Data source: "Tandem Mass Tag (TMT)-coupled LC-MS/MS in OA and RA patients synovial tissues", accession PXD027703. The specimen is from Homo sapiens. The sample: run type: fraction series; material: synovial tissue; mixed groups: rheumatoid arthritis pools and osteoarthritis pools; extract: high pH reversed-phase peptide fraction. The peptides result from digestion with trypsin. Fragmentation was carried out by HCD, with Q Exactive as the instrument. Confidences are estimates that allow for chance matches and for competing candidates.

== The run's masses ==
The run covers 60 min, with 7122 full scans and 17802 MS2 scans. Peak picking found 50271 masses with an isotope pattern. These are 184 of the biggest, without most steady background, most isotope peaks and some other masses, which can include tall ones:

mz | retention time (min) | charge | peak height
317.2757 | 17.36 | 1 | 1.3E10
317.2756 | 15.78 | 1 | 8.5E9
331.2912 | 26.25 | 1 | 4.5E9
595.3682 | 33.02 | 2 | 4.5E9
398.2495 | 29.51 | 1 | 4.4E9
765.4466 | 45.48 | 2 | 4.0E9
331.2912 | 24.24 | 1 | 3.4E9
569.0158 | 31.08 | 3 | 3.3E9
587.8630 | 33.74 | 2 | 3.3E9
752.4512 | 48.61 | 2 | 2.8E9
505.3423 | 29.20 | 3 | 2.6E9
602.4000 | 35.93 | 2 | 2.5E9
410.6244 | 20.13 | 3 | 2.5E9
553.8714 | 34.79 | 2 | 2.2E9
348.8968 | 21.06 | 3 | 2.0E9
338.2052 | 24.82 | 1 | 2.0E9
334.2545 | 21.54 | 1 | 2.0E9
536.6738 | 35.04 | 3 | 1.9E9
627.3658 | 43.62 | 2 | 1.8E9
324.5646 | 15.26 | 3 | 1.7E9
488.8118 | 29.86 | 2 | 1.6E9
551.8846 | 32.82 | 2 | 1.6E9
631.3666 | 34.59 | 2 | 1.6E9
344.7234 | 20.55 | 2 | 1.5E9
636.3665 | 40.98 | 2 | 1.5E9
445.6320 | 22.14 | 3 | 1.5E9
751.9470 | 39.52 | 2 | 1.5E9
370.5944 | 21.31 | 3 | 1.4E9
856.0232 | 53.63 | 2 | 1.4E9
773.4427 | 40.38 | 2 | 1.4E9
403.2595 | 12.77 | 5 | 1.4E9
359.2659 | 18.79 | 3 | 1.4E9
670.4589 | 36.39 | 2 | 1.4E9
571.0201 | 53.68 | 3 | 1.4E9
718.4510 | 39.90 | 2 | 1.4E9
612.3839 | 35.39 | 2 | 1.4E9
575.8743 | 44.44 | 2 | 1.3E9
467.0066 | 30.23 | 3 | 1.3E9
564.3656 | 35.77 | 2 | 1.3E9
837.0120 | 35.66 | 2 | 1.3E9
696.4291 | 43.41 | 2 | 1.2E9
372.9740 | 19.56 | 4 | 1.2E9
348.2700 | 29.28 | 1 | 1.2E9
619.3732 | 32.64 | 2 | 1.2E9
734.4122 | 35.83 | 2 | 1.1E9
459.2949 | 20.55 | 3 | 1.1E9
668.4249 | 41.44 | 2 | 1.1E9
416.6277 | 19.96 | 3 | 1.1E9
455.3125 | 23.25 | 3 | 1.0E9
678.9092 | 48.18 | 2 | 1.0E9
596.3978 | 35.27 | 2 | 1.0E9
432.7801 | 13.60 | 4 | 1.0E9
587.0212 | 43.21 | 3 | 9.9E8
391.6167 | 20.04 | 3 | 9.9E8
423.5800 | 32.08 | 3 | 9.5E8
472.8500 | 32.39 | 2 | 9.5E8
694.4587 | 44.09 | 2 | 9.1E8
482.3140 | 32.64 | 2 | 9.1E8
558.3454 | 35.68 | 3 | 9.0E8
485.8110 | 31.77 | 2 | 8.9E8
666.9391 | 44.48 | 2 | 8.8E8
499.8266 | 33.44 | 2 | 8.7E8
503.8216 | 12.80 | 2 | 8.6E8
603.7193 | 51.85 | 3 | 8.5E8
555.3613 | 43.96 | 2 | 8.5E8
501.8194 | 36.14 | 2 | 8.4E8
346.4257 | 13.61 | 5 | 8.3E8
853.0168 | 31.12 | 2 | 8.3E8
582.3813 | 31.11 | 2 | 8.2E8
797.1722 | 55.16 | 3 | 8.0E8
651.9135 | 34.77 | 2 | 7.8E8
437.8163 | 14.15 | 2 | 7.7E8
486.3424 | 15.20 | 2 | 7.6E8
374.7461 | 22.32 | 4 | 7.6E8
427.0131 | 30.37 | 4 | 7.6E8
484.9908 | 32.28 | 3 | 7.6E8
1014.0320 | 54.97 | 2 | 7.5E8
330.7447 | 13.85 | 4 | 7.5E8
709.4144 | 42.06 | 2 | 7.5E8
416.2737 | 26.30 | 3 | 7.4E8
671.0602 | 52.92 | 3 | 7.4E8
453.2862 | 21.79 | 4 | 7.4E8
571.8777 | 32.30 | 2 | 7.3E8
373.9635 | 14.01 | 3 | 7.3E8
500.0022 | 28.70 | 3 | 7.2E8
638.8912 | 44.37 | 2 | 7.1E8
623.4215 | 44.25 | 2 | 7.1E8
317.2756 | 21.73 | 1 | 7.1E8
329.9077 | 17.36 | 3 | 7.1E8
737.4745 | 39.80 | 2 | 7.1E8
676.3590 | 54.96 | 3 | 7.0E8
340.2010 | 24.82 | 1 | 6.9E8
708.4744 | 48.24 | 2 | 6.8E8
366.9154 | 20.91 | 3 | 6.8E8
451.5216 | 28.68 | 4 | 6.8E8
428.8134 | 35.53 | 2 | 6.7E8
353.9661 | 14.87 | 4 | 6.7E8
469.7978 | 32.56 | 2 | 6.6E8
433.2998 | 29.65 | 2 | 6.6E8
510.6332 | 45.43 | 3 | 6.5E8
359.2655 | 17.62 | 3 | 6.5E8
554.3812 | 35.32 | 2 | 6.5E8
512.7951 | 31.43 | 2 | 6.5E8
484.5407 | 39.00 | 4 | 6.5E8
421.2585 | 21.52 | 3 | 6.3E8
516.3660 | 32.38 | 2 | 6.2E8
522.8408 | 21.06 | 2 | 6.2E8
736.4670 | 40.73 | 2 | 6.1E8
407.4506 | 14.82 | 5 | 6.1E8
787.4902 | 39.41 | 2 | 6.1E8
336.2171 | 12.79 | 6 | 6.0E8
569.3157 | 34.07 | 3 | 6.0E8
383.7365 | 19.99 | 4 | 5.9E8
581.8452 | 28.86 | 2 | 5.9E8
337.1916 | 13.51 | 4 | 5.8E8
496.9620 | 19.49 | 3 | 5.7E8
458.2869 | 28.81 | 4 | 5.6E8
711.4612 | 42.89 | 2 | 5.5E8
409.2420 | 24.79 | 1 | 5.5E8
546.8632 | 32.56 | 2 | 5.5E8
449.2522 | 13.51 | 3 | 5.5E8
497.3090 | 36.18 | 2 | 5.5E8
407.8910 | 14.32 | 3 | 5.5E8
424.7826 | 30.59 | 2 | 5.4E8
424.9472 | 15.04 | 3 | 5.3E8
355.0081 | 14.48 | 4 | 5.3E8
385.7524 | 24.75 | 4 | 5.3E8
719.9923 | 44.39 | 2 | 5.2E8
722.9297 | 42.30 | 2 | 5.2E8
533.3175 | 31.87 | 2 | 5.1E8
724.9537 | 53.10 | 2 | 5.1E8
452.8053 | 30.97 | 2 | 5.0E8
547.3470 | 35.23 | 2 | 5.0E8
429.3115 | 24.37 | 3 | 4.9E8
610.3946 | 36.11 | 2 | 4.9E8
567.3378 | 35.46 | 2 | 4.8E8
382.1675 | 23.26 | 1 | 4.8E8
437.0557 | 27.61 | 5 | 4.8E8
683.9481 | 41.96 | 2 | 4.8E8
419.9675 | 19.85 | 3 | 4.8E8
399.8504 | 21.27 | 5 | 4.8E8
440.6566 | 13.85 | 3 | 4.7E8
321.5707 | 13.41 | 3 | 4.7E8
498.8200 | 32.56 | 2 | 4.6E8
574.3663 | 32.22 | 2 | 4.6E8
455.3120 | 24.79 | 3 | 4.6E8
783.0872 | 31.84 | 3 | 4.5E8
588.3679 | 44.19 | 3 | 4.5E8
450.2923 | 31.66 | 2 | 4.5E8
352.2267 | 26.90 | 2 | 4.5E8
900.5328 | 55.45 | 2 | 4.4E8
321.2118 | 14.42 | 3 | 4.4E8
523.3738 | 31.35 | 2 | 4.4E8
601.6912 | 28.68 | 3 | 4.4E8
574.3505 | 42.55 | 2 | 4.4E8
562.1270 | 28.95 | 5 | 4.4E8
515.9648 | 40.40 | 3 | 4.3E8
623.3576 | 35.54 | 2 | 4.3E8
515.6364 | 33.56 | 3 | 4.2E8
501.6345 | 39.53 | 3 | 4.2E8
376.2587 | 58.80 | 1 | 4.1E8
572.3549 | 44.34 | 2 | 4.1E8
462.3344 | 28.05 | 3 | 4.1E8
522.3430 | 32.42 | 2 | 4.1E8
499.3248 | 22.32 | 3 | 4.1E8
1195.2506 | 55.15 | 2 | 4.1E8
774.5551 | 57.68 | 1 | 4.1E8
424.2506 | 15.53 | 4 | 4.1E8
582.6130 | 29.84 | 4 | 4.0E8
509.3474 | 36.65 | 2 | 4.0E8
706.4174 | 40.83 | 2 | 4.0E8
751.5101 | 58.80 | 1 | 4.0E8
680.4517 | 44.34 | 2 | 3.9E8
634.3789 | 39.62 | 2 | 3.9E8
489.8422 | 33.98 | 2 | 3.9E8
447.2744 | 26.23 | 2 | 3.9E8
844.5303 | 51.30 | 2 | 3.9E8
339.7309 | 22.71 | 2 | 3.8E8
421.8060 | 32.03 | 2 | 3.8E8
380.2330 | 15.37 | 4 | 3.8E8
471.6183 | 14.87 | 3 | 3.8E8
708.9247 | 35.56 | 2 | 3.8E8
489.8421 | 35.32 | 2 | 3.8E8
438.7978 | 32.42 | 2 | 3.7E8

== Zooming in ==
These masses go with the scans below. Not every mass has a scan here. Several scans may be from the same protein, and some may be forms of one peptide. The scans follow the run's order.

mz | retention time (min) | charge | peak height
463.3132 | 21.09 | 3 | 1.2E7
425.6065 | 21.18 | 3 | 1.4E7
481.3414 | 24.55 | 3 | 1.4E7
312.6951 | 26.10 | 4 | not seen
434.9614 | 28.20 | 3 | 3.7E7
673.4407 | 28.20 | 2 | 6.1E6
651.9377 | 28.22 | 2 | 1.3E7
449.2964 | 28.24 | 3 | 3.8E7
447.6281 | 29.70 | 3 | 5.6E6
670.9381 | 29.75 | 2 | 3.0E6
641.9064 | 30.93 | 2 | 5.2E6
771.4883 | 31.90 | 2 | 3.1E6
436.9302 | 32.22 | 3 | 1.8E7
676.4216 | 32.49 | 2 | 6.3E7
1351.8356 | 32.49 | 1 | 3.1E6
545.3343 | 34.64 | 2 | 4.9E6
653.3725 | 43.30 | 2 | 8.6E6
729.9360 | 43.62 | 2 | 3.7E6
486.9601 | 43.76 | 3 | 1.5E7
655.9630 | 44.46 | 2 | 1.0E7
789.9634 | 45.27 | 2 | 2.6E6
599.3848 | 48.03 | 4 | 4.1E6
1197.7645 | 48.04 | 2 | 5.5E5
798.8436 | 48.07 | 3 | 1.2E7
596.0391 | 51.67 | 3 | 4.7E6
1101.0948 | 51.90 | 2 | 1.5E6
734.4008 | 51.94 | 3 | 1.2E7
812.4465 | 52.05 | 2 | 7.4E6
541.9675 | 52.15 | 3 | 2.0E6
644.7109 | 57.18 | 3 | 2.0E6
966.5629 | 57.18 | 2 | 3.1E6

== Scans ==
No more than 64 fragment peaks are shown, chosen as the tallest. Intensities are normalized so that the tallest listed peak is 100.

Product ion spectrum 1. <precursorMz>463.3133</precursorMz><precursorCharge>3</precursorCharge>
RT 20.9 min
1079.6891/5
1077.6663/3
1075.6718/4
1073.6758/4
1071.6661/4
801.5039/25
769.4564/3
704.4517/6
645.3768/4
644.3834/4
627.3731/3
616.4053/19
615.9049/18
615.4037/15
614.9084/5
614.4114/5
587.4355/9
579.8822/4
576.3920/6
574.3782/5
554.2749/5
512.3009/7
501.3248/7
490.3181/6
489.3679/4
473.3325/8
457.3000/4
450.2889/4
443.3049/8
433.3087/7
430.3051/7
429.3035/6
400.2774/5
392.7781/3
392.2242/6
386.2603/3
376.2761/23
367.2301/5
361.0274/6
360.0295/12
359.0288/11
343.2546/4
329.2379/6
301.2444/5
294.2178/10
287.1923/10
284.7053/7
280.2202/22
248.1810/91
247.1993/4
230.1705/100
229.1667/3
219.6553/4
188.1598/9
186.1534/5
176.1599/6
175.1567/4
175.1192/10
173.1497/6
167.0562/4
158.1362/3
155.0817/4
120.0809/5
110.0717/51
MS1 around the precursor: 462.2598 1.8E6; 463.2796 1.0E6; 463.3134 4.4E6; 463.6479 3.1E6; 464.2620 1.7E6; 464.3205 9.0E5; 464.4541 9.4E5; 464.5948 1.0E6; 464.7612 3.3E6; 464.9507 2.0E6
Sequences that fit:
  [TMT6plex]-K[TMT6plex]PGATVK[TMT6plex]: fairly high, 85%
Labelled peaks: y(1) +K[TMT6plex] = 376.2761, y(3) +TV = 576.3920, y(5) +GA = 704.4517, y(6) +P = 801.5039, b(1)^2 +[TMT6plex]-K[TMT6plex] = 294.2178, b(5)^2 = 457.3000, tag ion = 230.1705

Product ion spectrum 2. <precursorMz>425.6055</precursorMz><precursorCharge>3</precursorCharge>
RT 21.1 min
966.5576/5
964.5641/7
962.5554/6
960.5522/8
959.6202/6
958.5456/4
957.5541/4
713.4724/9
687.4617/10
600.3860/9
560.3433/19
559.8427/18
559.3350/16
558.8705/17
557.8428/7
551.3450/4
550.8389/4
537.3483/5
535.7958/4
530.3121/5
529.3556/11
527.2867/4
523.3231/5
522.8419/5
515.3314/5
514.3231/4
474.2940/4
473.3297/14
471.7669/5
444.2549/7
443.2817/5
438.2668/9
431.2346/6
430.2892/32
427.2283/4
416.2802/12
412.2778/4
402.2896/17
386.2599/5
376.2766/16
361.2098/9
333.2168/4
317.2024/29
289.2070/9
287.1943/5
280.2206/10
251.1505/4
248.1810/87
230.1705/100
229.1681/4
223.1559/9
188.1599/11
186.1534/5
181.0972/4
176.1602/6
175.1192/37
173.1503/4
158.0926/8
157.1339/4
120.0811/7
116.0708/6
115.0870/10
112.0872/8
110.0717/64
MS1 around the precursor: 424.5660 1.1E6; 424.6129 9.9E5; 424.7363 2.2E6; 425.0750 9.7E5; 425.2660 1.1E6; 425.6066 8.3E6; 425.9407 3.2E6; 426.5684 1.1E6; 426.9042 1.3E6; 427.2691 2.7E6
Sequences that fit:
  [TMT6plex]-MLK[TMT6plex]PTAR: fairly high, 90%
Labelled peaks: y(1) +R = 175.1192, y(4) +PTA = 444.2549, b(1) +[TMT6plex]-M = 361.2098, b(2) +L = 474.2940, b(3)^2 +K[TMT6plex] = 416.2802, b(5)^2 +PT = 515.3314, y(1)-NH3 = 158.0926, y(4)-NH3 = 427.2283, a(1) = 333.2168, immonium R-NH3 = 112.0872, tag ion = 230.1705

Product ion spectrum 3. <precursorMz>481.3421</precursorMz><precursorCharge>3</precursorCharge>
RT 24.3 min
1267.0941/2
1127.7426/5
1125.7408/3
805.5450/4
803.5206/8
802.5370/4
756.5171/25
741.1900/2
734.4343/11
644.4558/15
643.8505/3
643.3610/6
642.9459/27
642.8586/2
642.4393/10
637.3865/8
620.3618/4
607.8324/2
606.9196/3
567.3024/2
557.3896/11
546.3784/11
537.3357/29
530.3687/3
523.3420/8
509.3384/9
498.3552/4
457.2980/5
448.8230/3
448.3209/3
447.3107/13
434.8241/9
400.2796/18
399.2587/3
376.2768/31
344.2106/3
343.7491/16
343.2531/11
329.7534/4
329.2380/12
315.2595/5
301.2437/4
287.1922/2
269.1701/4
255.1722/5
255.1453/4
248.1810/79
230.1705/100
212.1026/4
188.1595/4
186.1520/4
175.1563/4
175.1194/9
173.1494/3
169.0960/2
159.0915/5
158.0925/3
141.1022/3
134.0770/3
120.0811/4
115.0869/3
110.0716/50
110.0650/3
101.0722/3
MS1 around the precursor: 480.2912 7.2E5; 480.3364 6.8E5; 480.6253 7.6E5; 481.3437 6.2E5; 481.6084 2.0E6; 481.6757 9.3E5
Sequences that fit:
  [TMT6plex]-VK[TMT6plex]PIVAK[TMT6plex]: high, 98%
Labelled peaks: y(1) +K[TMT6plex] = 376.2768, y(2) +A = 447.3107, y(3) +V = 546.3784, y(5) +PI = 756.5171, y(6)^2 +K[TMT6plex] = 557.3896, b(1) +[TMT6plex]-V = 329.2380, b(2)^2 +K[TMT6plex] = 343.7491, b(4)^2 +PI = 448.8230, b(5)^2 +V = 498.3552, y(4)-NH3 = 642.4393, a(1) = 301.2437, tag ion = 230.1705

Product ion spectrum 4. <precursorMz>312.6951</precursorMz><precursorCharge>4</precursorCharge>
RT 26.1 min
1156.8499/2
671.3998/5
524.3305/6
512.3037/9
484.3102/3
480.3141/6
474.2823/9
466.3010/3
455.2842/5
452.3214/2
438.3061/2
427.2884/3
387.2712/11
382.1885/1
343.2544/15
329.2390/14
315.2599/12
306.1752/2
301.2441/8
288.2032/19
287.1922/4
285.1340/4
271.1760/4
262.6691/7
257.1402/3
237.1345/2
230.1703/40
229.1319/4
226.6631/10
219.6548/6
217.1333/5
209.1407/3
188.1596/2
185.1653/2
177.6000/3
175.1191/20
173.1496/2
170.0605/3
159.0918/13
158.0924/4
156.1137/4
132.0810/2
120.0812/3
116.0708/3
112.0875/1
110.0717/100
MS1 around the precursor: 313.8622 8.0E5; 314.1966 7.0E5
Sequences that fit:
  [TMT6plex]-LHPFHVIR: high, 99%
Labelled peaks: y(1) +R = 175.1191, y(2) +I = 288.2032, y(3) +V = 387.2712, y(4) +H = 524.3305, y(4)^2 = 262.6691, y(5) +F = 671.3998, b(1) +[TMT6plex]-L = 343.2544, b(2) +H = 480.3141, y(1)-NH3 = 158.0924, y(2)-NH3 = 271.1760, a(1) = 315.2599, a(2) = 452.3214, HV-CO internal = 209.1407, HV internal = 237.1345, FH-CO internal = 257.1402, FH internal = 285.1340, HPF internal = 382.1885, immonium H = 110.0717, immonium R-NH3 = 112.0875, immonium F = 120.0812, tag ion = 230.1703

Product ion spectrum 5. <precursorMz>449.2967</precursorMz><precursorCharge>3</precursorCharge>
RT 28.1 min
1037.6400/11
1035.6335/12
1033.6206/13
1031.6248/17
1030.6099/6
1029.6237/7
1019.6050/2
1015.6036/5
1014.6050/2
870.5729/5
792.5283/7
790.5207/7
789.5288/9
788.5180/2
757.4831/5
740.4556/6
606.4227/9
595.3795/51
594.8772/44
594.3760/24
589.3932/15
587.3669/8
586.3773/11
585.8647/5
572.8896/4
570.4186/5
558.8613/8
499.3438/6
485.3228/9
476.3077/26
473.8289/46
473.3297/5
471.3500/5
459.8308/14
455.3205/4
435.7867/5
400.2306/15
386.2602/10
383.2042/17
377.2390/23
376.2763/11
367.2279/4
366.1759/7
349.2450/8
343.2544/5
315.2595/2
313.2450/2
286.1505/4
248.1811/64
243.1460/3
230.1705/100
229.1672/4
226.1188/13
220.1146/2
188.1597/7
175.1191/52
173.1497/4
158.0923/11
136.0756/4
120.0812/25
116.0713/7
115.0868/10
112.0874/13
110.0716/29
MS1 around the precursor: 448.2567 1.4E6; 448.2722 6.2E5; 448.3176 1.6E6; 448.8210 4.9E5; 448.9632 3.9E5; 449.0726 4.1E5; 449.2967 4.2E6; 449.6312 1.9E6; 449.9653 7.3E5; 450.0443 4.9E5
Sequences that fit:
  [TMT6plex]-FVLK[TMT6plex]PQR: high, 99%
Labelled peaks: y(1) +R = 175.1191, y(3) +PQ = 400.2306, y(4) +K[TMT6plex] = 757.4831, y(5) +L = 870.5729, y(5)^2 = 435.7867, y(6)^2 +V = 485.3228, b(1) +[TMT6plex]-F = 377.2390, b(2) +V = 476.3077, b(3) +L = 589.3932, b(4)^2 +K[TMT6plex] = 473.8289, y(1)-NH3 = 158.0923, y(2)-NH3 = 286.1505, y(3)-NH3 = 383.2042, y(4)-NH3 = 740.4556, a(1) = 349.2450, VLK[TMT6plex] internal = 570.4186, immonium R-NH3 = 112.0874, immonium F = 120.0812, tag ion = 230.1705

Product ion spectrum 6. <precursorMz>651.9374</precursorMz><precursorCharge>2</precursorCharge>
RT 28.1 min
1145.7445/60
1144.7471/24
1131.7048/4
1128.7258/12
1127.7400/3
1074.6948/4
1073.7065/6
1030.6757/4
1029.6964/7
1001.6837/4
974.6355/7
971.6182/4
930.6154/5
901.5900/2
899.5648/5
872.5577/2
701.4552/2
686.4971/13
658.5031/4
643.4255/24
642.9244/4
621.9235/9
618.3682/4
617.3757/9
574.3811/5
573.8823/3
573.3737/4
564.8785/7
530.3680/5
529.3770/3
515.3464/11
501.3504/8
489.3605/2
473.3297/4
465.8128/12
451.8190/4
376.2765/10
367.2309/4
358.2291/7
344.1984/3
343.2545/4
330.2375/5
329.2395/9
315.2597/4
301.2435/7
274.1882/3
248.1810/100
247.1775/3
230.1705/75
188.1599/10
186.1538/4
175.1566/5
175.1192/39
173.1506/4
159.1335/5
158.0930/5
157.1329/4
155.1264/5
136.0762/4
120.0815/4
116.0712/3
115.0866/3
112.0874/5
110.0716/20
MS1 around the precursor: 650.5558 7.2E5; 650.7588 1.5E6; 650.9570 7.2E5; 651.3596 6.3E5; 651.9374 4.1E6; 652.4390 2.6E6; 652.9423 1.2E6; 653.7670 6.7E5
Sequences that fit:
  [TMT6plex]-VK[TMT6plex]PFVVR: fairly high, 90%
Labelled peaks: y(1) +R = 175.1192, y(2) +V = 274.1882, y(5) +PFV = 617.3757, y(6) +K[TMT6plex] = 974.6355, b(1) +[TMT6plex]-V = 329.2395, b(2) +K[TMT6plex] = 686.4971, b(4) +PF = 930.6154, b(4)^2 = 465.8128, b(5) +V = 1029.6964, b(5)^2 = 515.3464, b(6)^2 +V = 564.8785, y(1)-NH3 = 158.0930, a(1) = 301.2435, a(2) = 658.5031, precursor-H2O^2 = 642.9244, precursor-NH3^2 = 643.4255, PFV internal = 344.1984, K[TMT6plex]PFV internal = 701.4552, immonium R-NH3 = 112.0874, immonium F = 120.0815, tag ion = 230.1705

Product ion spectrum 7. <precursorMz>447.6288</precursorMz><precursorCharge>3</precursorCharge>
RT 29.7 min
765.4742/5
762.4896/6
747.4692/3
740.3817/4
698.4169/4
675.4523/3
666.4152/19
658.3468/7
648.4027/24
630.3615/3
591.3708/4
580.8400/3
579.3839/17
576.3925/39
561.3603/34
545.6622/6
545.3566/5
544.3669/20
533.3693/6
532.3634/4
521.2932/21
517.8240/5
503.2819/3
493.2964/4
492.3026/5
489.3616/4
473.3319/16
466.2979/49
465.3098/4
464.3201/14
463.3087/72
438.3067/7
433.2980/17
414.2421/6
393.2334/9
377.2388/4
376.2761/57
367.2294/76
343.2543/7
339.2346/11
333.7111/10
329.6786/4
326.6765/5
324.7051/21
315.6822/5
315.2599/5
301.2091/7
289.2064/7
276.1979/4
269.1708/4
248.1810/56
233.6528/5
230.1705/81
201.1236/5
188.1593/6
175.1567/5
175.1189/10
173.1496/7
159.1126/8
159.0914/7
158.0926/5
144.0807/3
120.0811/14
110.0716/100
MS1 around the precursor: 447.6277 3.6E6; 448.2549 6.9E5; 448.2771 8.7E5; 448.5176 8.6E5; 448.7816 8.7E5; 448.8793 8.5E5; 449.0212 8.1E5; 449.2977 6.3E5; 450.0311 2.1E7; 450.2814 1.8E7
Sequences that fit:
  [TMT6plex]-HVLSVLSK[TMT6plex]: high, 99%
Labelled peaks: y(1) +K[TMT6plex] = 376.2761, y(2) +S = 463.3087, y(3) +L = 576.3925, y(5) +SV = 762.4896, b(1) +[TMT6plex]-H = 367.2294, b(2) +V = 466.2979, b(2)^2 = 233.6528, b(3) +L = 579.3839, b(4) +S = 666.4152, b(4)^2 = 333.7111, b(4)-H2O = 648.4027, b(4)-H2O^2 = 324.7051, b(5)-H2O = 747.4692, a(1) = 339.2346, a(2) = 438.3067, LS internal = 201.1236, immonium H = 110.0716, tag ion = 230.1705

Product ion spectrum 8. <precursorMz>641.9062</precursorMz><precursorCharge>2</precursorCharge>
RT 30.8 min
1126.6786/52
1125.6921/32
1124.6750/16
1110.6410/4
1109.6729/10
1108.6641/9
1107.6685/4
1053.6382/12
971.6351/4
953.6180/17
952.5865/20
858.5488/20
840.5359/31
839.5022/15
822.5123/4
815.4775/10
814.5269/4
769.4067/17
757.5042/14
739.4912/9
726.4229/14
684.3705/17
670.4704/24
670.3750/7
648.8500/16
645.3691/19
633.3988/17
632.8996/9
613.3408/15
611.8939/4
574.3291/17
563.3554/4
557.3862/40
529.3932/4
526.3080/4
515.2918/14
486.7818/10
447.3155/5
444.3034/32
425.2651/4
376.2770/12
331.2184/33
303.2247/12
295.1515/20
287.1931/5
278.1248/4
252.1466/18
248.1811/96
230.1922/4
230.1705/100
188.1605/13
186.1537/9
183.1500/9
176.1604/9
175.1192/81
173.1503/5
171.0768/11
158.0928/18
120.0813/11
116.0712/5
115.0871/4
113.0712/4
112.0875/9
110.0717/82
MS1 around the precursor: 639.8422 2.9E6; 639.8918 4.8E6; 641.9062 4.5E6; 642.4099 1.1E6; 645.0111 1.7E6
Sequences that fit:
  [TMT6plex]-TLLISTLHR: high, 99%
Labelled peaks: y(1) +R = 175.1192, y(3) +LH = 425.2651, y(4) +T = 526.3080, y(5) +S = 613.3408, y(6) +I = 726.4229, y(7) +L = 839.5022, y(8) +L = 952.5865, b(1) +[TMT6plex]-T = 331.2184, b(2) +L = 444.3034, b(3) +L = 557.3862, b(4) +I = 670.4704, b(5) +S = 757.5042, b(6) +T = 858.5488, b(7) +L = 971.6351, y(1)-NH3 = 158.0928, y(2)-NH3 = 295.1515, b(5)-H2O = 739.4912, b(6)-H2O = 840.5359, b(7)-H2O = 953.6180, a(1) = 303.2247, a(3) = 529.3932, precursor-H2O^2 = 632.8996, precursor-NH3^2 = 633.3988, immonium H = 110.0717, immonium R-NH3 = 112.0875, tag ion = 230.1705

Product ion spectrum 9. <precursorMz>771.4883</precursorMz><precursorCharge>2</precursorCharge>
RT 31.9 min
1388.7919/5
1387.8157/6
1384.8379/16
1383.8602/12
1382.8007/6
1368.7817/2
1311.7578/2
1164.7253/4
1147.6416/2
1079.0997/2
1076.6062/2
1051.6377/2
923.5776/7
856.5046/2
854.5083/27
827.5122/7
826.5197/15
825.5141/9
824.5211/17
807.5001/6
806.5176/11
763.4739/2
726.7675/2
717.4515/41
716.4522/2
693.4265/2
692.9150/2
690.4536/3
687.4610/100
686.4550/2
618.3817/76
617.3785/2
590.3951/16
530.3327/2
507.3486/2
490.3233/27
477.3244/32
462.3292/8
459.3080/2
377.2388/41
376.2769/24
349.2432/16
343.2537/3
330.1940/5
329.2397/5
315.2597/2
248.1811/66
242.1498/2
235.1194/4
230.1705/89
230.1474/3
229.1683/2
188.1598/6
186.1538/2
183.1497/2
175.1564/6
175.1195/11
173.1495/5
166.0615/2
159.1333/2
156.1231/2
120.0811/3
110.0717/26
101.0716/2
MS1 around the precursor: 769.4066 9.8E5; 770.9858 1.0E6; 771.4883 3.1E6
Sequences that fit:
  [TMT6plex]-FIQVHPITK[TMT6plex] picked at isotope +1: high, 99%
Labelled peaks: y(1) +K[TMT6plex] = 376.2769, y(2) +T = 477.3244, y(4) +PI = 687.4610, y(5) +H = 824.5211, y(7) +QV = 1051.6377, y(8) +I = 1164.7253, b(1) +[TMT6plex]-F = 377.2388, b(2) +I = 490.3233, b(3) +Q = 618.3817, b(4) +V = 717.4515, b(5) +H = 854.5083, y(5)-NH3 = 807.5001, a(1) = 349.2432, a(2) = 462.3292, a(5) = 826.5197, HP internal = 235.1194, IQ internal = 242.1498, immonium Q = 101.0716, immonium H = 110.0717, immonium F = 120.0811, tag ion = 230.1705

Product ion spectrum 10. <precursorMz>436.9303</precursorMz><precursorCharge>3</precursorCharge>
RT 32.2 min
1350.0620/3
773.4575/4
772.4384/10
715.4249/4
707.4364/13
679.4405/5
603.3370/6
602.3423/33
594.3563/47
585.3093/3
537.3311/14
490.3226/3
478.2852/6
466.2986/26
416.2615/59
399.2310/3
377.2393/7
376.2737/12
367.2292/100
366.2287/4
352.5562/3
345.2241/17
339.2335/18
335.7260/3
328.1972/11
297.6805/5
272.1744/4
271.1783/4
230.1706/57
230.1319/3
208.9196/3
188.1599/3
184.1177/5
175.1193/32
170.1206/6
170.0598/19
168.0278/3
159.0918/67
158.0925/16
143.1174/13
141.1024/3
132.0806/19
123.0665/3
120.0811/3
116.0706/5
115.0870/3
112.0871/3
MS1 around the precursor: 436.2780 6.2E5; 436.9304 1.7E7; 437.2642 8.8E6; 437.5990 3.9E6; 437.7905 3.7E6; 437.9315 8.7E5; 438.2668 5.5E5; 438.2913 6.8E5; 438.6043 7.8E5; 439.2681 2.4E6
Sequences that fit:
  [TMT6plex]-HVAGLWAGLR: high, 99%
Labelled peaks: y(1) +R = 175.1193, y(3) +GL = 345.2241, y(4) +A = 416.2615, y(5) +W = 602.3423, y(6) +L = 715.4249, y(7) +G = 772.4384, b(1) +[TMT6plex]-H = 367.2292, b(1)^2 = 184.1177, b(2) +V = 466.2986, b(3) +A = 537.3311, b(4) +G = 594.3563, b(4)^2 = 297.6805, b(5) +L = 707.4364, y(1)-NH3 = 158.0925, y(2)-NH3 = 271.1783, y(3)-NH3 = 328.1972, y(4)-NH3 = 399.2310, y(5)-NH3 = 585.3093, a(1) = 339.2335, a(5) = 679.4405, immonium R-NH3 = 112.0871, immonium W = 159.0918, tag ion = 230.1706

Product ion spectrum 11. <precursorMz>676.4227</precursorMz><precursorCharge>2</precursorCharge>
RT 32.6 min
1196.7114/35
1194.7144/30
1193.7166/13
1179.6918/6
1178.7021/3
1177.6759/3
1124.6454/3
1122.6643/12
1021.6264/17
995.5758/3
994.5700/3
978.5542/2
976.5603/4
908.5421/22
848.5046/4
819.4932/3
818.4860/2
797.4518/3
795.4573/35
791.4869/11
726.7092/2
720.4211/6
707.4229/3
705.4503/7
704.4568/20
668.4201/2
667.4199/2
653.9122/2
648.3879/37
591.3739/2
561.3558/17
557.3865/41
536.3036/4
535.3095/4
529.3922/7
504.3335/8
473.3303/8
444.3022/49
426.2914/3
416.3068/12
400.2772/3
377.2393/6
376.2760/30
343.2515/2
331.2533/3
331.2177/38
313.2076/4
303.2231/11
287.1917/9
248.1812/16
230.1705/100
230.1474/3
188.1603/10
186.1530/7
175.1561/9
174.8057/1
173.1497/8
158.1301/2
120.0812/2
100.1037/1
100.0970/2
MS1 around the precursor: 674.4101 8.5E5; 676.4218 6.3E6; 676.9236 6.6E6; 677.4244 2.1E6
Sequences that fit:
  [TMT6plex]-TLLFSGQK[TMT6plex]: high, 99%
Labelled peaks: y(1) +K[TMT6plex] = 376.2760, y(2) +Q = 504.3335, y(3) +G = 561.3558, y(4) +S = 648.3879, y(5) +F = 795.4573, y(6) +L = 908.5421, y(7) +L = 1021.6264, b(1) +[TMT6plex]-T = 331.2177, b(2) +L = 444.3022, b(3) +L = 557.3865, b(4) +F = 704.4568, b(5) +S = 791.4869, b(6) +G = 848.5046, b(7) +Q = 976.5603, b(2)-H2O = 426.2914, a(1) = 303.2231, a(2) = 416.3068, a(3) = 529.3922, precursor-H2O^2 = 667.4199, immonium F = 120.0812, tag ion = 230.1705

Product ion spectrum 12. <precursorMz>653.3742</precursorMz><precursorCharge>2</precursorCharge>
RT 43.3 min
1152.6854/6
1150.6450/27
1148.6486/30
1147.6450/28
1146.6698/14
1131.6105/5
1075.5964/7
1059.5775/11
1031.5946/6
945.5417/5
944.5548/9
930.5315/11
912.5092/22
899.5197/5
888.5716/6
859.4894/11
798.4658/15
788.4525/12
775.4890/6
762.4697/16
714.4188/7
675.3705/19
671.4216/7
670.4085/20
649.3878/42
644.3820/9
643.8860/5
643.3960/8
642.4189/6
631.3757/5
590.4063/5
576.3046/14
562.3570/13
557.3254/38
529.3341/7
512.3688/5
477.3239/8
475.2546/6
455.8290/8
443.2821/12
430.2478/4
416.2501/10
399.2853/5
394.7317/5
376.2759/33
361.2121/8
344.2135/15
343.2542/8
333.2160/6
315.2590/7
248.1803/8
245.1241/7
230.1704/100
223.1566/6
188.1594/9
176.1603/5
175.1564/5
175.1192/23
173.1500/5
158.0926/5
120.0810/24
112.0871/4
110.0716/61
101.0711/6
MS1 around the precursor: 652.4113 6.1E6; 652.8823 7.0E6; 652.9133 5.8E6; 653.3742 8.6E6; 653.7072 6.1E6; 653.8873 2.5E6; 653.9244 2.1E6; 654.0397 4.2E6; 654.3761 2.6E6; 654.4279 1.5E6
Sequences that fit: no reliable match

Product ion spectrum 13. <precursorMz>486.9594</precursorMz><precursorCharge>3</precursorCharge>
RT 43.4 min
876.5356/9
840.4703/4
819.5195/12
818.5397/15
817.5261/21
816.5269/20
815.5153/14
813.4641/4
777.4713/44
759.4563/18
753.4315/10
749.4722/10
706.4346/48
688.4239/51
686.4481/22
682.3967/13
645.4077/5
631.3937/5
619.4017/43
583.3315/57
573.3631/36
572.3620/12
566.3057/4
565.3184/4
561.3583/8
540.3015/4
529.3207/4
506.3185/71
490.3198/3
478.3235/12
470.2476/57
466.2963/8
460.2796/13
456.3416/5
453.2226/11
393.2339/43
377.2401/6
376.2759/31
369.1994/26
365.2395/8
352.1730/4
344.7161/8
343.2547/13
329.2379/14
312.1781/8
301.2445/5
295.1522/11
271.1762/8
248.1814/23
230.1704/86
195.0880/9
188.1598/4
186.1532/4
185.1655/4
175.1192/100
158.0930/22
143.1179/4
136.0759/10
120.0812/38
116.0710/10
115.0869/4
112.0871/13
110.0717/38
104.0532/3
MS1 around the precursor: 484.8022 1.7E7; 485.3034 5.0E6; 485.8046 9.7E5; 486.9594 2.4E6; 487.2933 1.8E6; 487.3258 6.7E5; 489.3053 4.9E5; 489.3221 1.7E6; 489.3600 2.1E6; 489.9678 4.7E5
Sequences that fit:
  [TMT6plex]-YLLSAVLTGHR: high, 99%
Labelled peaks: y(1) +R = 175.1192, y(2) +H = 312.1781, y(3) +G = 369.1994, y(4) +T = 470.2476, y(5) +L = 583.3315, y(6) +V = 682.3967, y(7) +A = 753.4315, y(8) +S = 840.4703, b(1) +[TMT6plex]-Y = 393.2339, b(2) +L = 506.3185, b(3) +L = 619.4017, b(4) +S = 706.4346, b(5) +A = 777.4713, b(6) +V = 876.5356, y(1)-NH3 = 158.0930, y(2)-NH3 = 295.1522, y(3)-NH3 = 352.1730, y(4)-NH3 = 453.2226, y(5)-H2O = 565.3184, y(5)-NH3 = 566.3057, b(4)-H2O = 688.4239, b(5)-H2O = 759.4563, a(1) = 365.2395, a(2) = 478.3235, a(5) = 749.4722, GH internal = 195.0880, immonium H = 110.0717, immonium R-NH3 = 112.0871, immonium Y = 136.0759, tag ion = 230.1704

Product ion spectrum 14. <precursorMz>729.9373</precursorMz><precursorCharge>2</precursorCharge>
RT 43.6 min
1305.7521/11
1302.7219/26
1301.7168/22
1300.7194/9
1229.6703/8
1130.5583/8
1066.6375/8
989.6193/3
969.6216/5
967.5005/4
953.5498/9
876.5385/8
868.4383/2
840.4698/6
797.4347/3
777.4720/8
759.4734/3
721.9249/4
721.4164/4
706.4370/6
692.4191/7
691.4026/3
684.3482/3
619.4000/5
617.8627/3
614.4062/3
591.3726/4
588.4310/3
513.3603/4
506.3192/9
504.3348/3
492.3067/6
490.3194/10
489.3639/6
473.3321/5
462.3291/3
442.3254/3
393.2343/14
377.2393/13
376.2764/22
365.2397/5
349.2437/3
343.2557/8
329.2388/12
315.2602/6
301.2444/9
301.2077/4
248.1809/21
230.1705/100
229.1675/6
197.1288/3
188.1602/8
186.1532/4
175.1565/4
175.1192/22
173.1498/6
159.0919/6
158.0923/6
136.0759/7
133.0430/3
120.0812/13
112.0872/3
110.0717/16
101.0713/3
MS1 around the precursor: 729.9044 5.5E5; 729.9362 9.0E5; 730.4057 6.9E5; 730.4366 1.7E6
The same neutral mass as scan 13, at another charge and at about the same time. Shared peaks include scan 13's b(1), b(2), b(3), b(4), b(5), b(6), y(1) and y(8).
Sequences that fit:
  [TMT6plex]-YLLSAVLTGHR: high, 99%
Labelled peaks: y(1) +R = 175.1192, y(8) = 840.4698, y(9) +L = 953.5498, y(10) +L = 1066.6375, b(1) +[TMT6plex]-Y = 393.2343, b(2) +L = 506.3192, b(3) +L = 619.4000, b(4) +S = 706.4370, b(5) +A = 777.4720, b(6) +V = 876.5385, b(7) +L = 989.6193, y(1)-NH3 = 158.0923, a(1) = 365.2397, precursor-NH3^2 = 721.4164, immonium H = 110.0717, immonium R-NH3 = 112.0872, immonium Y = 136.0759, tag ion = 230.1705

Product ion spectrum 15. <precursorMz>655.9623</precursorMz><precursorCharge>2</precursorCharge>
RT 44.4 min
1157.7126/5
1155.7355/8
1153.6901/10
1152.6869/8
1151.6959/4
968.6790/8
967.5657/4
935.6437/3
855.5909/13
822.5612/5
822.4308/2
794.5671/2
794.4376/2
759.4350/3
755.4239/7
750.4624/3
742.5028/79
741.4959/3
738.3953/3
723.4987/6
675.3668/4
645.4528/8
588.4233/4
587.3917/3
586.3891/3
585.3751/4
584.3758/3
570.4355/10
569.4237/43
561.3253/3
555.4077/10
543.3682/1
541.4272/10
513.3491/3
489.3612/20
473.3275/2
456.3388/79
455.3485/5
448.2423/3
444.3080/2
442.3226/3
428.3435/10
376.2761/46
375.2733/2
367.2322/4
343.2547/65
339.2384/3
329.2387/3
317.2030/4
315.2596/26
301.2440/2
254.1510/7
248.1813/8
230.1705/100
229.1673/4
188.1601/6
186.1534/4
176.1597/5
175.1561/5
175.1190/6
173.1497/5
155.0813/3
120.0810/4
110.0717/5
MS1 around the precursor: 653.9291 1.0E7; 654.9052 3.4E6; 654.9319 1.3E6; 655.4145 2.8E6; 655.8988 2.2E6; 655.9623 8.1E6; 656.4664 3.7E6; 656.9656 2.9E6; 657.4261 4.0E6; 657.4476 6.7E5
Sequences that fit:
  [TMT6plex]-LLLPGVIK[TMT6plex]: high, 99%
Labelled peaks: y(1) +K[TMT6plex] = 376.2761, y(2) +I = 489.3612, y(3) +V = 588.4233, y(4) +G = 645.4528, y(5) +P = 742.5028, y(6) +L = 855.5909, y(7) +L = 968.6790, b(1) +[TMT6plex]-L = 343.2547, b(2) +L = 456.3388, b(3) +L = 569.4237, b(5) +PG = 723.4987, b(6) +V = 822.5612, b(7) +I = 935.6437, a(1) = 315.2596, a(2) = 428.3435, a(3) = 541.4272, a(6) = 794.5671, PG internal = 155.0813, PGV internal = 254.1510, LPGV internal = 367.2322, tag ion = 230.1705

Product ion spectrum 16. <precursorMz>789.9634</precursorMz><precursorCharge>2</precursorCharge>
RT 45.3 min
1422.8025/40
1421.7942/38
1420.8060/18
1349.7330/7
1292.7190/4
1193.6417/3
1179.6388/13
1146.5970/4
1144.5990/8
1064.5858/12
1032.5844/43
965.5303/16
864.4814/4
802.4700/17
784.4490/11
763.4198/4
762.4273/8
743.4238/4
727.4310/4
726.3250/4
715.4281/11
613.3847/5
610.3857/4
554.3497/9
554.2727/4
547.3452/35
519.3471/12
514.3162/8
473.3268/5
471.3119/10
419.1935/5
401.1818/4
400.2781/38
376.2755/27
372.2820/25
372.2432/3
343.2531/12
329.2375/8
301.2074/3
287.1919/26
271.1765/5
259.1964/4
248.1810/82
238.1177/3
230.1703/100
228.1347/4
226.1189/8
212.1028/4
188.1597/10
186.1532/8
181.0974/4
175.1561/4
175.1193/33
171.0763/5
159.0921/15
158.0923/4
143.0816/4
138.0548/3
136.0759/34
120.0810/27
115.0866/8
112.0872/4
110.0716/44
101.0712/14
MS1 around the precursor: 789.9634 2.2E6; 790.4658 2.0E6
Sequences that fit:
  [TMT6plex]-GLFPASYVQVIR: high, 99%
Labelled peaks: y(1) +R = 175.1193, y(7) = 864.4814, y(9) +PA = 1032.5844, y(10) +F = 1179.6388, y(11) +L = 1292.7190, b(1) +[TMT6plex]-G = 287.1919, b(2) +L = 400.2781, b(3) +F = 547.3452, b(5) +PA = 715.4281, b(6) +S = 802.4700, b(7) +Y = 965.5303, b(8) +V = 1064.5858, y(1)-NH3 = 158.0923, y(2)-NH3 = 271.1765, b(6)-H2O = 784.4490, a(1) = 259.1964, a(2) = 372.2820, a(3) = 519.3471, PASY internal = 419.1935, immonium Q = 101.0712, immonium R-NH3 = 112.0872, immonium F = 120.0810, immonium Y = 136.0759, tag ion = 230.1703

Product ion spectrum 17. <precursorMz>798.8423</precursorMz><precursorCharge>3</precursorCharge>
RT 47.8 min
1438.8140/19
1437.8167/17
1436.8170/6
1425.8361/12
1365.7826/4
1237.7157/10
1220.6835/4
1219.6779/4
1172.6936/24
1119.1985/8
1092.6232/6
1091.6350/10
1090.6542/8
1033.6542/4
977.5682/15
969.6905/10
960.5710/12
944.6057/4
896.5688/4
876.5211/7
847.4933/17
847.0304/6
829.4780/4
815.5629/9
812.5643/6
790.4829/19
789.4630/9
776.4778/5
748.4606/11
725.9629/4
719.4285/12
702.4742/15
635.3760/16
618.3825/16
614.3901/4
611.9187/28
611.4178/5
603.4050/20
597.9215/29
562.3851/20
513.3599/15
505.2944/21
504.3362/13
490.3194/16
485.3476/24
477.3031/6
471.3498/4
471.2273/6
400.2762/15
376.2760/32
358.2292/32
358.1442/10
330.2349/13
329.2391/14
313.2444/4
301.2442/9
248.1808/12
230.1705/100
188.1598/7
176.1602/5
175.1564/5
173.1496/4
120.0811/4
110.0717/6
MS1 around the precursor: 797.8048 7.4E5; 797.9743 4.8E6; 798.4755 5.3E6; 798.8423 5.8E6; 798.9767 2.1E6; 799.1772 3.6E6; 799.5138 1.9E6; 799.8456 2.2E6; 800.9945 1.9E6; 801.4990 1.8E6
Sequences that fit:
  [TMT6plex]-VAIVK[TMT6plex]PGVPMEIVLNK[TMT6plex]: high, 99%
Labelled peaks: y(1) +K[TMT6plex] = 376.2760, y(2) +N = 490.3194, y(3) +L = 603.4050, y(4) +V = 702.4742, y(5) +I = 815.5629, y(6) +E = 944.6057, y(8) +PM = 1172.6936, y(11) +PGV = 1425.8361, y(15)^2 = 1033.6542, b(1) +[TMT6plex]-V = 329.2391, b(2) +A = 400.2762, b(3) +I = 513.3599, b(5) +VK[TMT6plex] = 969.6905, b(5)^2 = 485.3476, b(7)^2 +PG = 562.3851, b(8)^2 +V = 611.9187, b(10)^2 +PM = 725.9629, b(11)^2 +E = 790.4829, b(12)^2 +I = 847.0304, b(13)^2 +V = 896.5688, a(1) = 301.2442, PME internal = 358.1442, PMEI internal = 471.2273, tag ion = 230.1705

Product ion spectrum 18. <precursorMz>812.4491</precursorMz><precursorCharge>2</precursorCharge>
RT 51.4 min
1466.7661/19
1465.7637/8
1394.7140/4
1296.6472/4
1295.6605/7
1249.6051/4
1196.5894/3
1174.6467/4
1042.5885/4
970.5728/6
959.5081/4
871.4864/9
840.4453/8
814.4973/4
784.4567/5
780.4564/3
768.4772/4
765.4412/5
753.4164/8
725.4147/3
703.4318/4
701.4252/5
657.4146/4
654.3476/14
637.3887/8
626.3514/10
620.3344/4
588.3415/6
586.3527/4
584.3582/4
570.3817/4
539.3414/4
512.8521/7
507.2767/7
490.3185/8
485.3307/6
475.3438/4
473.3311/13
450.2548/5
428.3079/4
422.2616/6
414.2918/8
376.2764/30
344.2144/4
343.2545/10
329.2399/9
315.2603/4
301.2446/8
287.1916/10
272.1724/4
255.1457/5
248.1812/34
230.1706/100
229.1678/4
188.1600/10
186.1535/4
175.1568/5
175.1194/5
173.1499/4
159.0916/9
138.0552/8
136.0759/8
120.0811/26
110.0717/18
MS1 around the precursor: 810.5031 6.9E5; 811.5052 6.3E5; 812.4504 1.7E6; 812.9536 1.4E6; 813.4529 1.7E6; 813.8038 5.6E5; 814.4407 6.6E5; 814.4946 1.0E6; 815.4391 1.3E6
Sequences that fit:
  [TMT6plex]-GYGFVSFFNK[TMT6plex]: high, 99%
Labelled peaks: y(1) +K[TMT6plex] = 376.2764, y(2) +N = 490.3185, y(3) +F = 637.3887, y(4) +F = 784.4567, y(5) +S = 871.4864, y(8) +GFV = 1174.6467, b(1) +[TMT6plex]-G = 287.1916, b(2) +Y = 450.2548, b(3) +G = 507.2767, b(4) +F = 654.3476, b(5) +V = 753.4164, b(6) +S = 840.4453, a(2) = 422.2616, a(4) = 626.3514, a(5) = 725.4147, immonium F = 120.0811, immonium Y = 136.0759, tag ion = 230.1706

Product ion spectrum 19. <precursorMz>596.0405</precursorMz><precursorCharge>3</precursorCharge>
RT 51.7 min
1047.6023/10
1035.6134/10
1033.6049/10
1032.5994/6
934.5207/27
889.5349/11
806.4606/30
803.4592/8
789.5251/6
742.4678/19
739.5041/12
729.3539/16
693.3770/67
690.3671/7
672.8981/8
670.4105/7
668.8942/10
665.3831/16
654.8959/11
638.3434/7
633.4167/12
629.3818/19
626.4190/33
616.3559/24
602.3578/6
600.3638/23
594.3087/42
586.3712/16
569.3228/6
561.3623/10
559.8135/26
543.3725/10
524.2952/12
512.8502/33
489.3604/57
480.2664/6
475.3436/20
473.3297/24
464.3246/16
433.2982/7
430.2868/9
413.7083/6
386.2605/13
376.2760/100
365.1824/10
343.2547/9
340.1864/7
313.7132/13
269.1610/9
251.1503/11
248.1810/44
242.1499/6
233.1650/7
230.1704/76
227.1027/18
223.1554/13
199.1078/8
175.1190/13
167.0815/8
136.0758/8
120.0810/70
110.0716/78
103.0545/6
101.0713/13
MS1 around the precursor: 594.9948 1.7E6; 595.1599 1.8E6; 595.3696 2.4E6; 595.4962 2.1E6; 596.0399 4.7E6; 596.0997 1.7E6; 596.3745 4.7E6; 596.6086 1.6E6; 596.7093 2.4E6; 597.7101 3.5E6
Sequences that fit:
  [TMT6plex]-YSNVIQLLHIK[TMT6plex]: high, 99%
Labelled peaks: y(1) +K[TMT6plex] = 376.2760, y(2) +I = 489.3604, y(3) +H = 626.4190, y(3)^2 = 313.7132, y(4) +L = 739.5041, b(2) +[TMT6plex]-YS = 480.2664, b(3) +N = 594.3087, b(4) +V = 693.3770, b(5) +I = 806.4606, b(6) +Q = 934.5207, b(7) +L = 1047.6023, a(4) = 665.3831, immonium Q = 101.0713, immonium H = 110.0716, immonium Y = 136.0758, tag ion = 230.1704

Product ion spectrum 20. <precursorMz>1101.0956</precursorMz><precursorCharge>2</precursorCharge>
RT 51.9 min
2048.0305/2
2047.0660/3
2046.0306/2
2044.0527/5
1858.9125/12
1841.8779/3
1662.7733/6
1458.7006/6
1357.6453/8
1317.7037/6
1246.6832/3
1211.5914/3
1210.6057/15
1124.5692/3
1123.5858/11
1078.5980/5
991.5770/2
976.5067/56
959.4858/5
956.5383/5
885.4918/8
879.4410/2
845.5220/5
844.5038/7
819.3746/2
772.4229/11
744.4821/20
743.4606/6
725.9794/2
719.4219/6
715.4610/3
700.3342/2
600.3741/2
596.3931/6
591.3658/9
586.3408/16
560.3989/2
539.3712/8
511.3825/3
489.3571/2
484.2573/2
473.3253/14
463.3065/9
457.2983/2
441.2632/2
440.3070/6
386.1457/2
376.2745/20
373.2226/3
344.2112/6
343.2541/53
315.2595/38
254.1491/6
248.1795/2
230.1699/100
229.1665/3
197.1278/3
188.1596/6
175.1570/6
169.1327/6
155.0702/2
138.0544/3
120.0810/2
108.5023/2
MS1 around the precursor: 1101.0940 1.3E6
Sequences that fit:
  [TMT6plex]-LPVGFTFSFPC[Carbamidomethyl]QQSK[TMT6plex]: high, 99%
Labelled peaks: y(1) +K[TMT6plex] = 376.2745, y(2) +S = 463.3065, y(3) +Q = 591.3658, y(4) +Q = 719.4219, y(5) +C[Carbamidomethyl] = 879.4410, y(6) +P = 976.5067, y(7) +F = 1123.5858, y(8) +S = 1210.6057, y(10) +TF = 1458.7006, y(14) = 1858.9125, b(1) +[TMT6plex]-L = 343.2541, b(2) +P = 440.3070, b(3) +V = 539.3712, b(4) +G = 596.3931, b(5) +F = 743.4606, b(6) +T = 844.5038, b(7) +F = 991.5770, b(8) +S = 1078.5980, y(6)-NH3 = 959.4858, y(14)-NH3 = 1841.8779, a(1) = 315.2595, a(3) = 511.3825, PV-CO internal = 169.1327, PV internal = 197.1278, PVG internal = 254.1491, PC[Carbamidomethyl]Q internal = 386.1457, immonium F = 120.0810, tag ion = 230.1699

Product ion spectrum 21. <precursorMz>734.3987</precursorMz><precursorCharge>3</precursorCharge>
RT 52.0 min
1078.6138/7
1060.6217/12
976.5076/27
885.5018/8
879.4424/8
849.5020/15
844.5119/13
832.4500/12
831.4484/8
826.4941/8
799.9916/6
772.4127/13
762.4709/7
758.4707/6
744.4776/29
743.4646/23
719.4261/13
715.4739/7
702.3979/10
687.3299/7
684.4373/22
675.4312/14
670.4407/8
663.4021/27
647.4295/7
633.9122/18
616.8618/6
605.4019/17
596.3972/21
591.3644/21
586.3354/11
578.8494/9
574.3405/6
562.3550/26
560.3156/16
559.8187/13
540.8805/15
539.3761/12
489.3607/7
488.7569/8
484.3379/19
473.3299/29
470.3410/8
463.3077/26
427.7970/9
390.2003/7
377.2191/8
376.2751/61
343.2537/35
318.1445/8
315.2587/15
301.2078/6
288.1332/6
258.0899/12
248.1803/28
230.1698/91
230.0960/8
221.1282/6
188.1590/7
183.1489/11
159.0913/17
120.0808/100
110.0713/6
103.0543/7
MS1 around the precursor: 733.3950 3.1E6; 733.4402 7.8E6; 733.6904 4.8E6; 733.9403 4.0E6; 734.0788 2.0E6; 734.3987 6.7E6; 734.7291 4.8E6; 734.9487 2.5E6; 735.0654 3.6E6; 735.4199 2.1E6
Same neutral mass as scan 20, at another charge and at about the same time. The peaks in common include that scan's b(5), b(6), b(8), y(1), y(2), y(3), y(4) and y(6).
Sequences that fit:
  [TMT6plex]-LPVGFTFSFPC[Carbamidomethyl]QQSK[TMT6plex]: high, 99%
Labelled peaks: y(1) +K[TMT6plex] = 376.2751, y(2) +S = 463.3077, y(3) +Q = 591.3644, y(4) +Q = 719.4261, y(6) +PC[Carbamidomethyl] = 976.5076, y(6)^2 = 488.7569, b(1) +[TMT6plex]-L = 343.2537, b(3) +PV = 539.3761, b(4) +G = 596.3972, b(5) +F = 743.4646, b(6) +T = 844.5119, b(8) +FS = 1078.6138, y(3)-NH3 = 574.3405, y(4)-NH3 = 702.3979, b(6)-H2O = 826.4941, a(1) = 315.2587, a(5) = 715.4739, PC[Carbamidomethyl]-CO internal = 230.0960, PC[Carbamidomethyl] internal = 258.0899, immonium F = 120.0808, tag ion = 230.1698

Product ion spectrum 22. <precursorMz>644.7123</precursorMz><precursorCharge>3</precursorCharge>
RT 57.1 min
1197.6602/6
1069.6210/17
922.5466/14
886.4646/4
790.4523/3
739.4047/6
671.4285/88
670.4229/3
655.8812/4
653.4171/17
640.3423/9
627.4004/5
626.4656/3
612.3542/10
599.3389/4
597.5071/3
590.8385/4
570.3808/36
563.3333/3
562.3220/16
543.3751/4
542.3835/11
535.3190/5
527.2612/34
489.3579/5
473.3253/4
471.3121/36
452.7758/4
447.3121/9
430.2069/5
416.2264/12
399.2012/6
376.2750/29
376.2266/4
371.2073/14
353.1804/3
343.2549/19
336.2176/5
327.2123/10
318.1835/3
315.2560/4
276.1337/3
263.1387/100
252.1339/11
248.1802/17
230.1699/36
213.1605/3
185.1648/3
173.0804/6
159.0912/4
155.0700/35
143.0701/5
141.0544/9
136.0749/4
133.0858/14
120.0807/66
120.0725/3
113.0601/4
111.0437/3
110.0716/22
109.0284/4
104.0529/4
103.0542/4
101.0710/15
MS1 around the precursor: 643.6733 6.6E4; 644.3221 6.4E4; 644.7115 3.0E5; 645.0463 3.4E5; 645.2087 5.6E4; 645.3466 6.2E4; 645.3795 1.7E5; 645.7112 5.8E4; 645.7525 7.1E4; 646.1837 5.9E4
Sequences that fit:
  [TMT6plex]-IQVTPPGFQLVFLPF: high, 99%
Labelled peaks: y(2) +PF = 263.1387, y(3) +L = 376.2266, b(1) +[TMT6plex]-I = 343.2549, b(2) +Q = 471.3121, b(3) +V = 570.3808, b(4) +T = 671.4285, b(7) +PPG = 922.5466, b(8) +F = 1069.6210, b(4)-H2O = 653.4171, a(1) = 315.2560, a(3) = 542.3835, LV-CO internal = 185.1648, LV internal = 213.1605, PPG internal = 252.1339, FQ internal = 276.1337, TPPG internal = 353.1804, PPGF internal = 399.2012, PGFQ internal = 430.2069, PPGFQ internal = 527.2612, PPGFQL internal = 640.3423, immonium Q = 101.0710, immonium F = 120.0807, tag ion = 230.1699

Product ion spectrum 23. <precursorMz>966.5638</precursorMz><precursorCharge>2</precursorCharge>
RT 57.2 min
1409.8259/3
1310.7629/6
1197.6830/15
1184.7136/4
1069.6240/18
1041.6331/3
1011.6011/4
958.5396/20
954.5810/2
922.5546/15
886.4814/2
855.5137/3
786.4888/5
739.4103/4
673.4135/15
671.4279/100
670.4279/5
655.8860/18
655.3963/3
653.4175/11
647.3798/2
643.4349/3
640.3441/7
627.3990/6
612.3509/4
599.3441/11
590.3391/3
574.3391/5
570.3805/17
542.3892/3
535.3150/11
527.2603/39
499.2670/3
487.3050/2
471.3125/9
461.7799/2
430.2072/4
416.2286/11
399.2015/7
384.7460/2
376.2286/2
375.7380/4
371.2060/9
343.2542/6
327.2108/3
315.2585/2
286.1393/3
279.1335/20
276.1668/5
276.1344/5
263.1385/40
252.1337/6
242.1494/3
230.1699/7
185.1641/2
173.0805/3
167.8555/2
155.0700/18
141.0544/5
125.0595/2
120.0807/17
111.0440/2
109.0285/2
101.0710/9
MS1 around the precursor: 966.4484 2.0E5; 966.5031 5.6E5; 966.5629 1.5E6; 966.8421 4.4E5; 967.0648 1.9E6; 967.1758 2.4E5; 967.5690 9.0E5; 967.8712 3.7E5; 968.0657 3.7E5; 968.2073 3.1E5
Same neutral mass as scan 22, in a different charge state and at about the same time. Shared peaks include that scan's b(1), b(2), b(3), b(4), b(7), b(8) and y(2).
Sequences that fit:
  [TMT6plex]-IQVTPPGFQLVFLPF: high, 99%
Labelled peaks: y(2) +PF = 263.1385, b(1) +[TMT6plex]-I = 343.2542, b(2) +Q = 471.3125, b(3) +V = 570.3805, b(4) +T = 671.4279, b(7) +PPG = 922.5546, b(8) +F = 1069.6240, b(9) +Q = 1197.6830, b(10) +L = 1310.7629, b(11) +V = 1409.8259, b(4)-H2O = 653.4175, a(1) = 315.2585, a(3) = 542.3892, a(4) = 643.4349, a(8) = 1041.6331, QL internal = 242.1494, PPG internal = 252.1337, FQ internal = 276.1344, PPGF internal = 399.2015, PGFQ internal = 430.2072, PPGFQ internal = 527.2603, PPGFQL internal = 640.3441, immonium Q = 101.0710, immonium F = 120.0807, tag ion = 230.1699

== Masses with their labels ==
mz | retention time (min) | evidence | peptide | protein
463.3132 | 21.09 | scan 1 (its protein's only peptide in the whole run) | [TMT6plex]-K[TMT6plex]PGATVK[TMT6plex] | IGHV1-69-2 (rests on one peptide)
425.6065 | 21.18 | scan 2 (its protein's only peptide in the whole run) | [TMT6plex]-MLK[TMT6plex]PTAR | PDGFRA (rests on one peptide)
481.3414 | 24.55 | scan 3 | [TMT6plex]-VK[TMT6plex]PIVAK[TMT6plex] | GCN1
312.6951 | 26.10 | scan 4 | [TMT6plex]-LHPFHVIR | RPL10 (or a close relative)
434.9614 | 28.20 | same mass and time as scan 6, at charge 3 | [TMT6plex]-VK[TMT6plex]PFVVR | HYOU1
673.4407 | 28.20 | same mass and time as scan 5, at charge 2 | [TMT6plex]-FVLK[TMT6plex]PQR | GSS
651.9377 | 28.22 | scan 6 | [TMT6plex]-VK[TMT6plex]PFVVR | HYOU1
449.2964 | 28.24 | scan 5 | [TMT6plex]-FVLK[TMT6plex]PQR | GSS
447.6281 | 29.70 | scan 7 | [TMT6plex]-HVLSVLSK[TMT6plex] | GSS
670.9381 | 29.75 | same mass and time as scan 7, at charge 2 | [TMT6plex]-HVLSVLSK[TMT6plex] | GSS
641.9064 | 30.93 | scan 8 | [TMT6plex]-TLLISTLHR | LRP1
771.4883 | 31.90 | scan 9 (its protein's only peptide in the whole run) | [TMT6plex]-FIQVHPITK[TMT6plex] picked at isotope +1 | RBM12 (rests on one peptide)
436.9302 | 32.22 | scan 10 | [TMT6plex]-HVAGLWAGLR | EMILIN1
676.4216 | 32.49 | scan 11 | [TMT6plex]-TLLFSGQK[TMT6plex] | LRP1
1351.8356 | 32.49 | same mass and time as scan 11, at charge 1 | [TMT6plex]-TLLFSGQK[TMT6plex] | LRP1
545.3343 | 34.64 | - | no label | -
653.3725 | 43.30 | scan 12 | no label | -
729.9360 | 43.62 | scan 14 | [TMT6plex]-YLLSAVLTGHR | EMILIN1
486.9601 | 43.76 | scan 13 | [TMT6plex]-YLLSAVLTGHR | EMILIN1
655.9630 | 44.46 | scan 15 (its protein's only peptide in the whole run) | [TMT6plex]-LLLPGVIK[TMT6plex] | LIG3 (rests on one peptide)
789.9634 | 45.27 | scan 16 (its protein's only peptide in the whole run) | [TMT6plex]-GLFPASYVQVIR | SNX18 (rests on one peptide)
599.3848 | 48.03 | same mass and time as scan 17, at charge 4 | [TMT6plex]-VAIVK[TMT6plex]PGVPMEIVLNK[TMT6plex] | HYOU1
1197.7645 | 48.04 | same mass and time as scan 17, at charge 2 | [TMT6plex]-VAIVK[TMT6plex]PGVPMEIVLNK[TMT6plex] | HYOU1
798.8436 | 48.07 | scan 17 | [TMT6plex]-VAIVK[TMT6plex]PGVPMEIVLNK[TMT6plex] | HYOU1
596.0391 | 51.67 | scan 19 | [TMT6plex]-YSNVIQLLHIK[TMT6plex] | ITPR2
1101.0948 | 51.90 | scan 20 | [TMT6plex]-LPVGFTFSFPC[Carbamidomethyl]QQSK[TMT6plex] | HK1
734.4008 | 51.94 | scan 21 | [TMT6plex]-LPVGFTFSFPC[Carbamidomethyl]QQSK[TMT6plex] | HK1
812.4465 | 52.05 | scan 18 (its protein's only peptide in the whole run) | [TMT6plex]-GYGFVSFFNK[TMT6plex] | TIA1 (rests on one peptide)
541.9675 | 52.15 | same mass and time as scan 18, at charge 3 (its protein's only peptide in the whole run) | [TMT6plex]-GYGFVSFFNK[TMT6plex] | TIA1 (rests on one peptide)
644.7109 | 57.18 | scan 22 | [TMT6plex]-IQVTPPGFQLVFLPF | XRCC6
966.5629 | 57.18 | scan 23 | [TMT6plex]-IQVTPPGFQLVFLPF | XRCC6

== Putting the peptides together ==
- Scans 5 and 7: 2 peptides of Glutathione synthetase (GSS, P48637). These scans cover residues 165-172 and 361-367 of its 474 residues.
- Scans 6 and 17: 2 peptides of Hypoxia up-regulated protein 1 (HYOU1, Q9Y4L1). These scans cover residues 47-62 and 432-438 of its 999 residues.
- Scans 8 and 11: 2 peptides of Prolow-density lipoprotein receptor-related protein 1 (LRP1, Q07954). These scans cover residues 1735-1742 and 3266-3274 of its 4544 residues.
- Scans 10, 13 and 14: 2 peptides of EMILIN-1 (EMILIN1, Q9Y6C2). These scans cover residues 754-763 and 915-925 of its 1016 residues.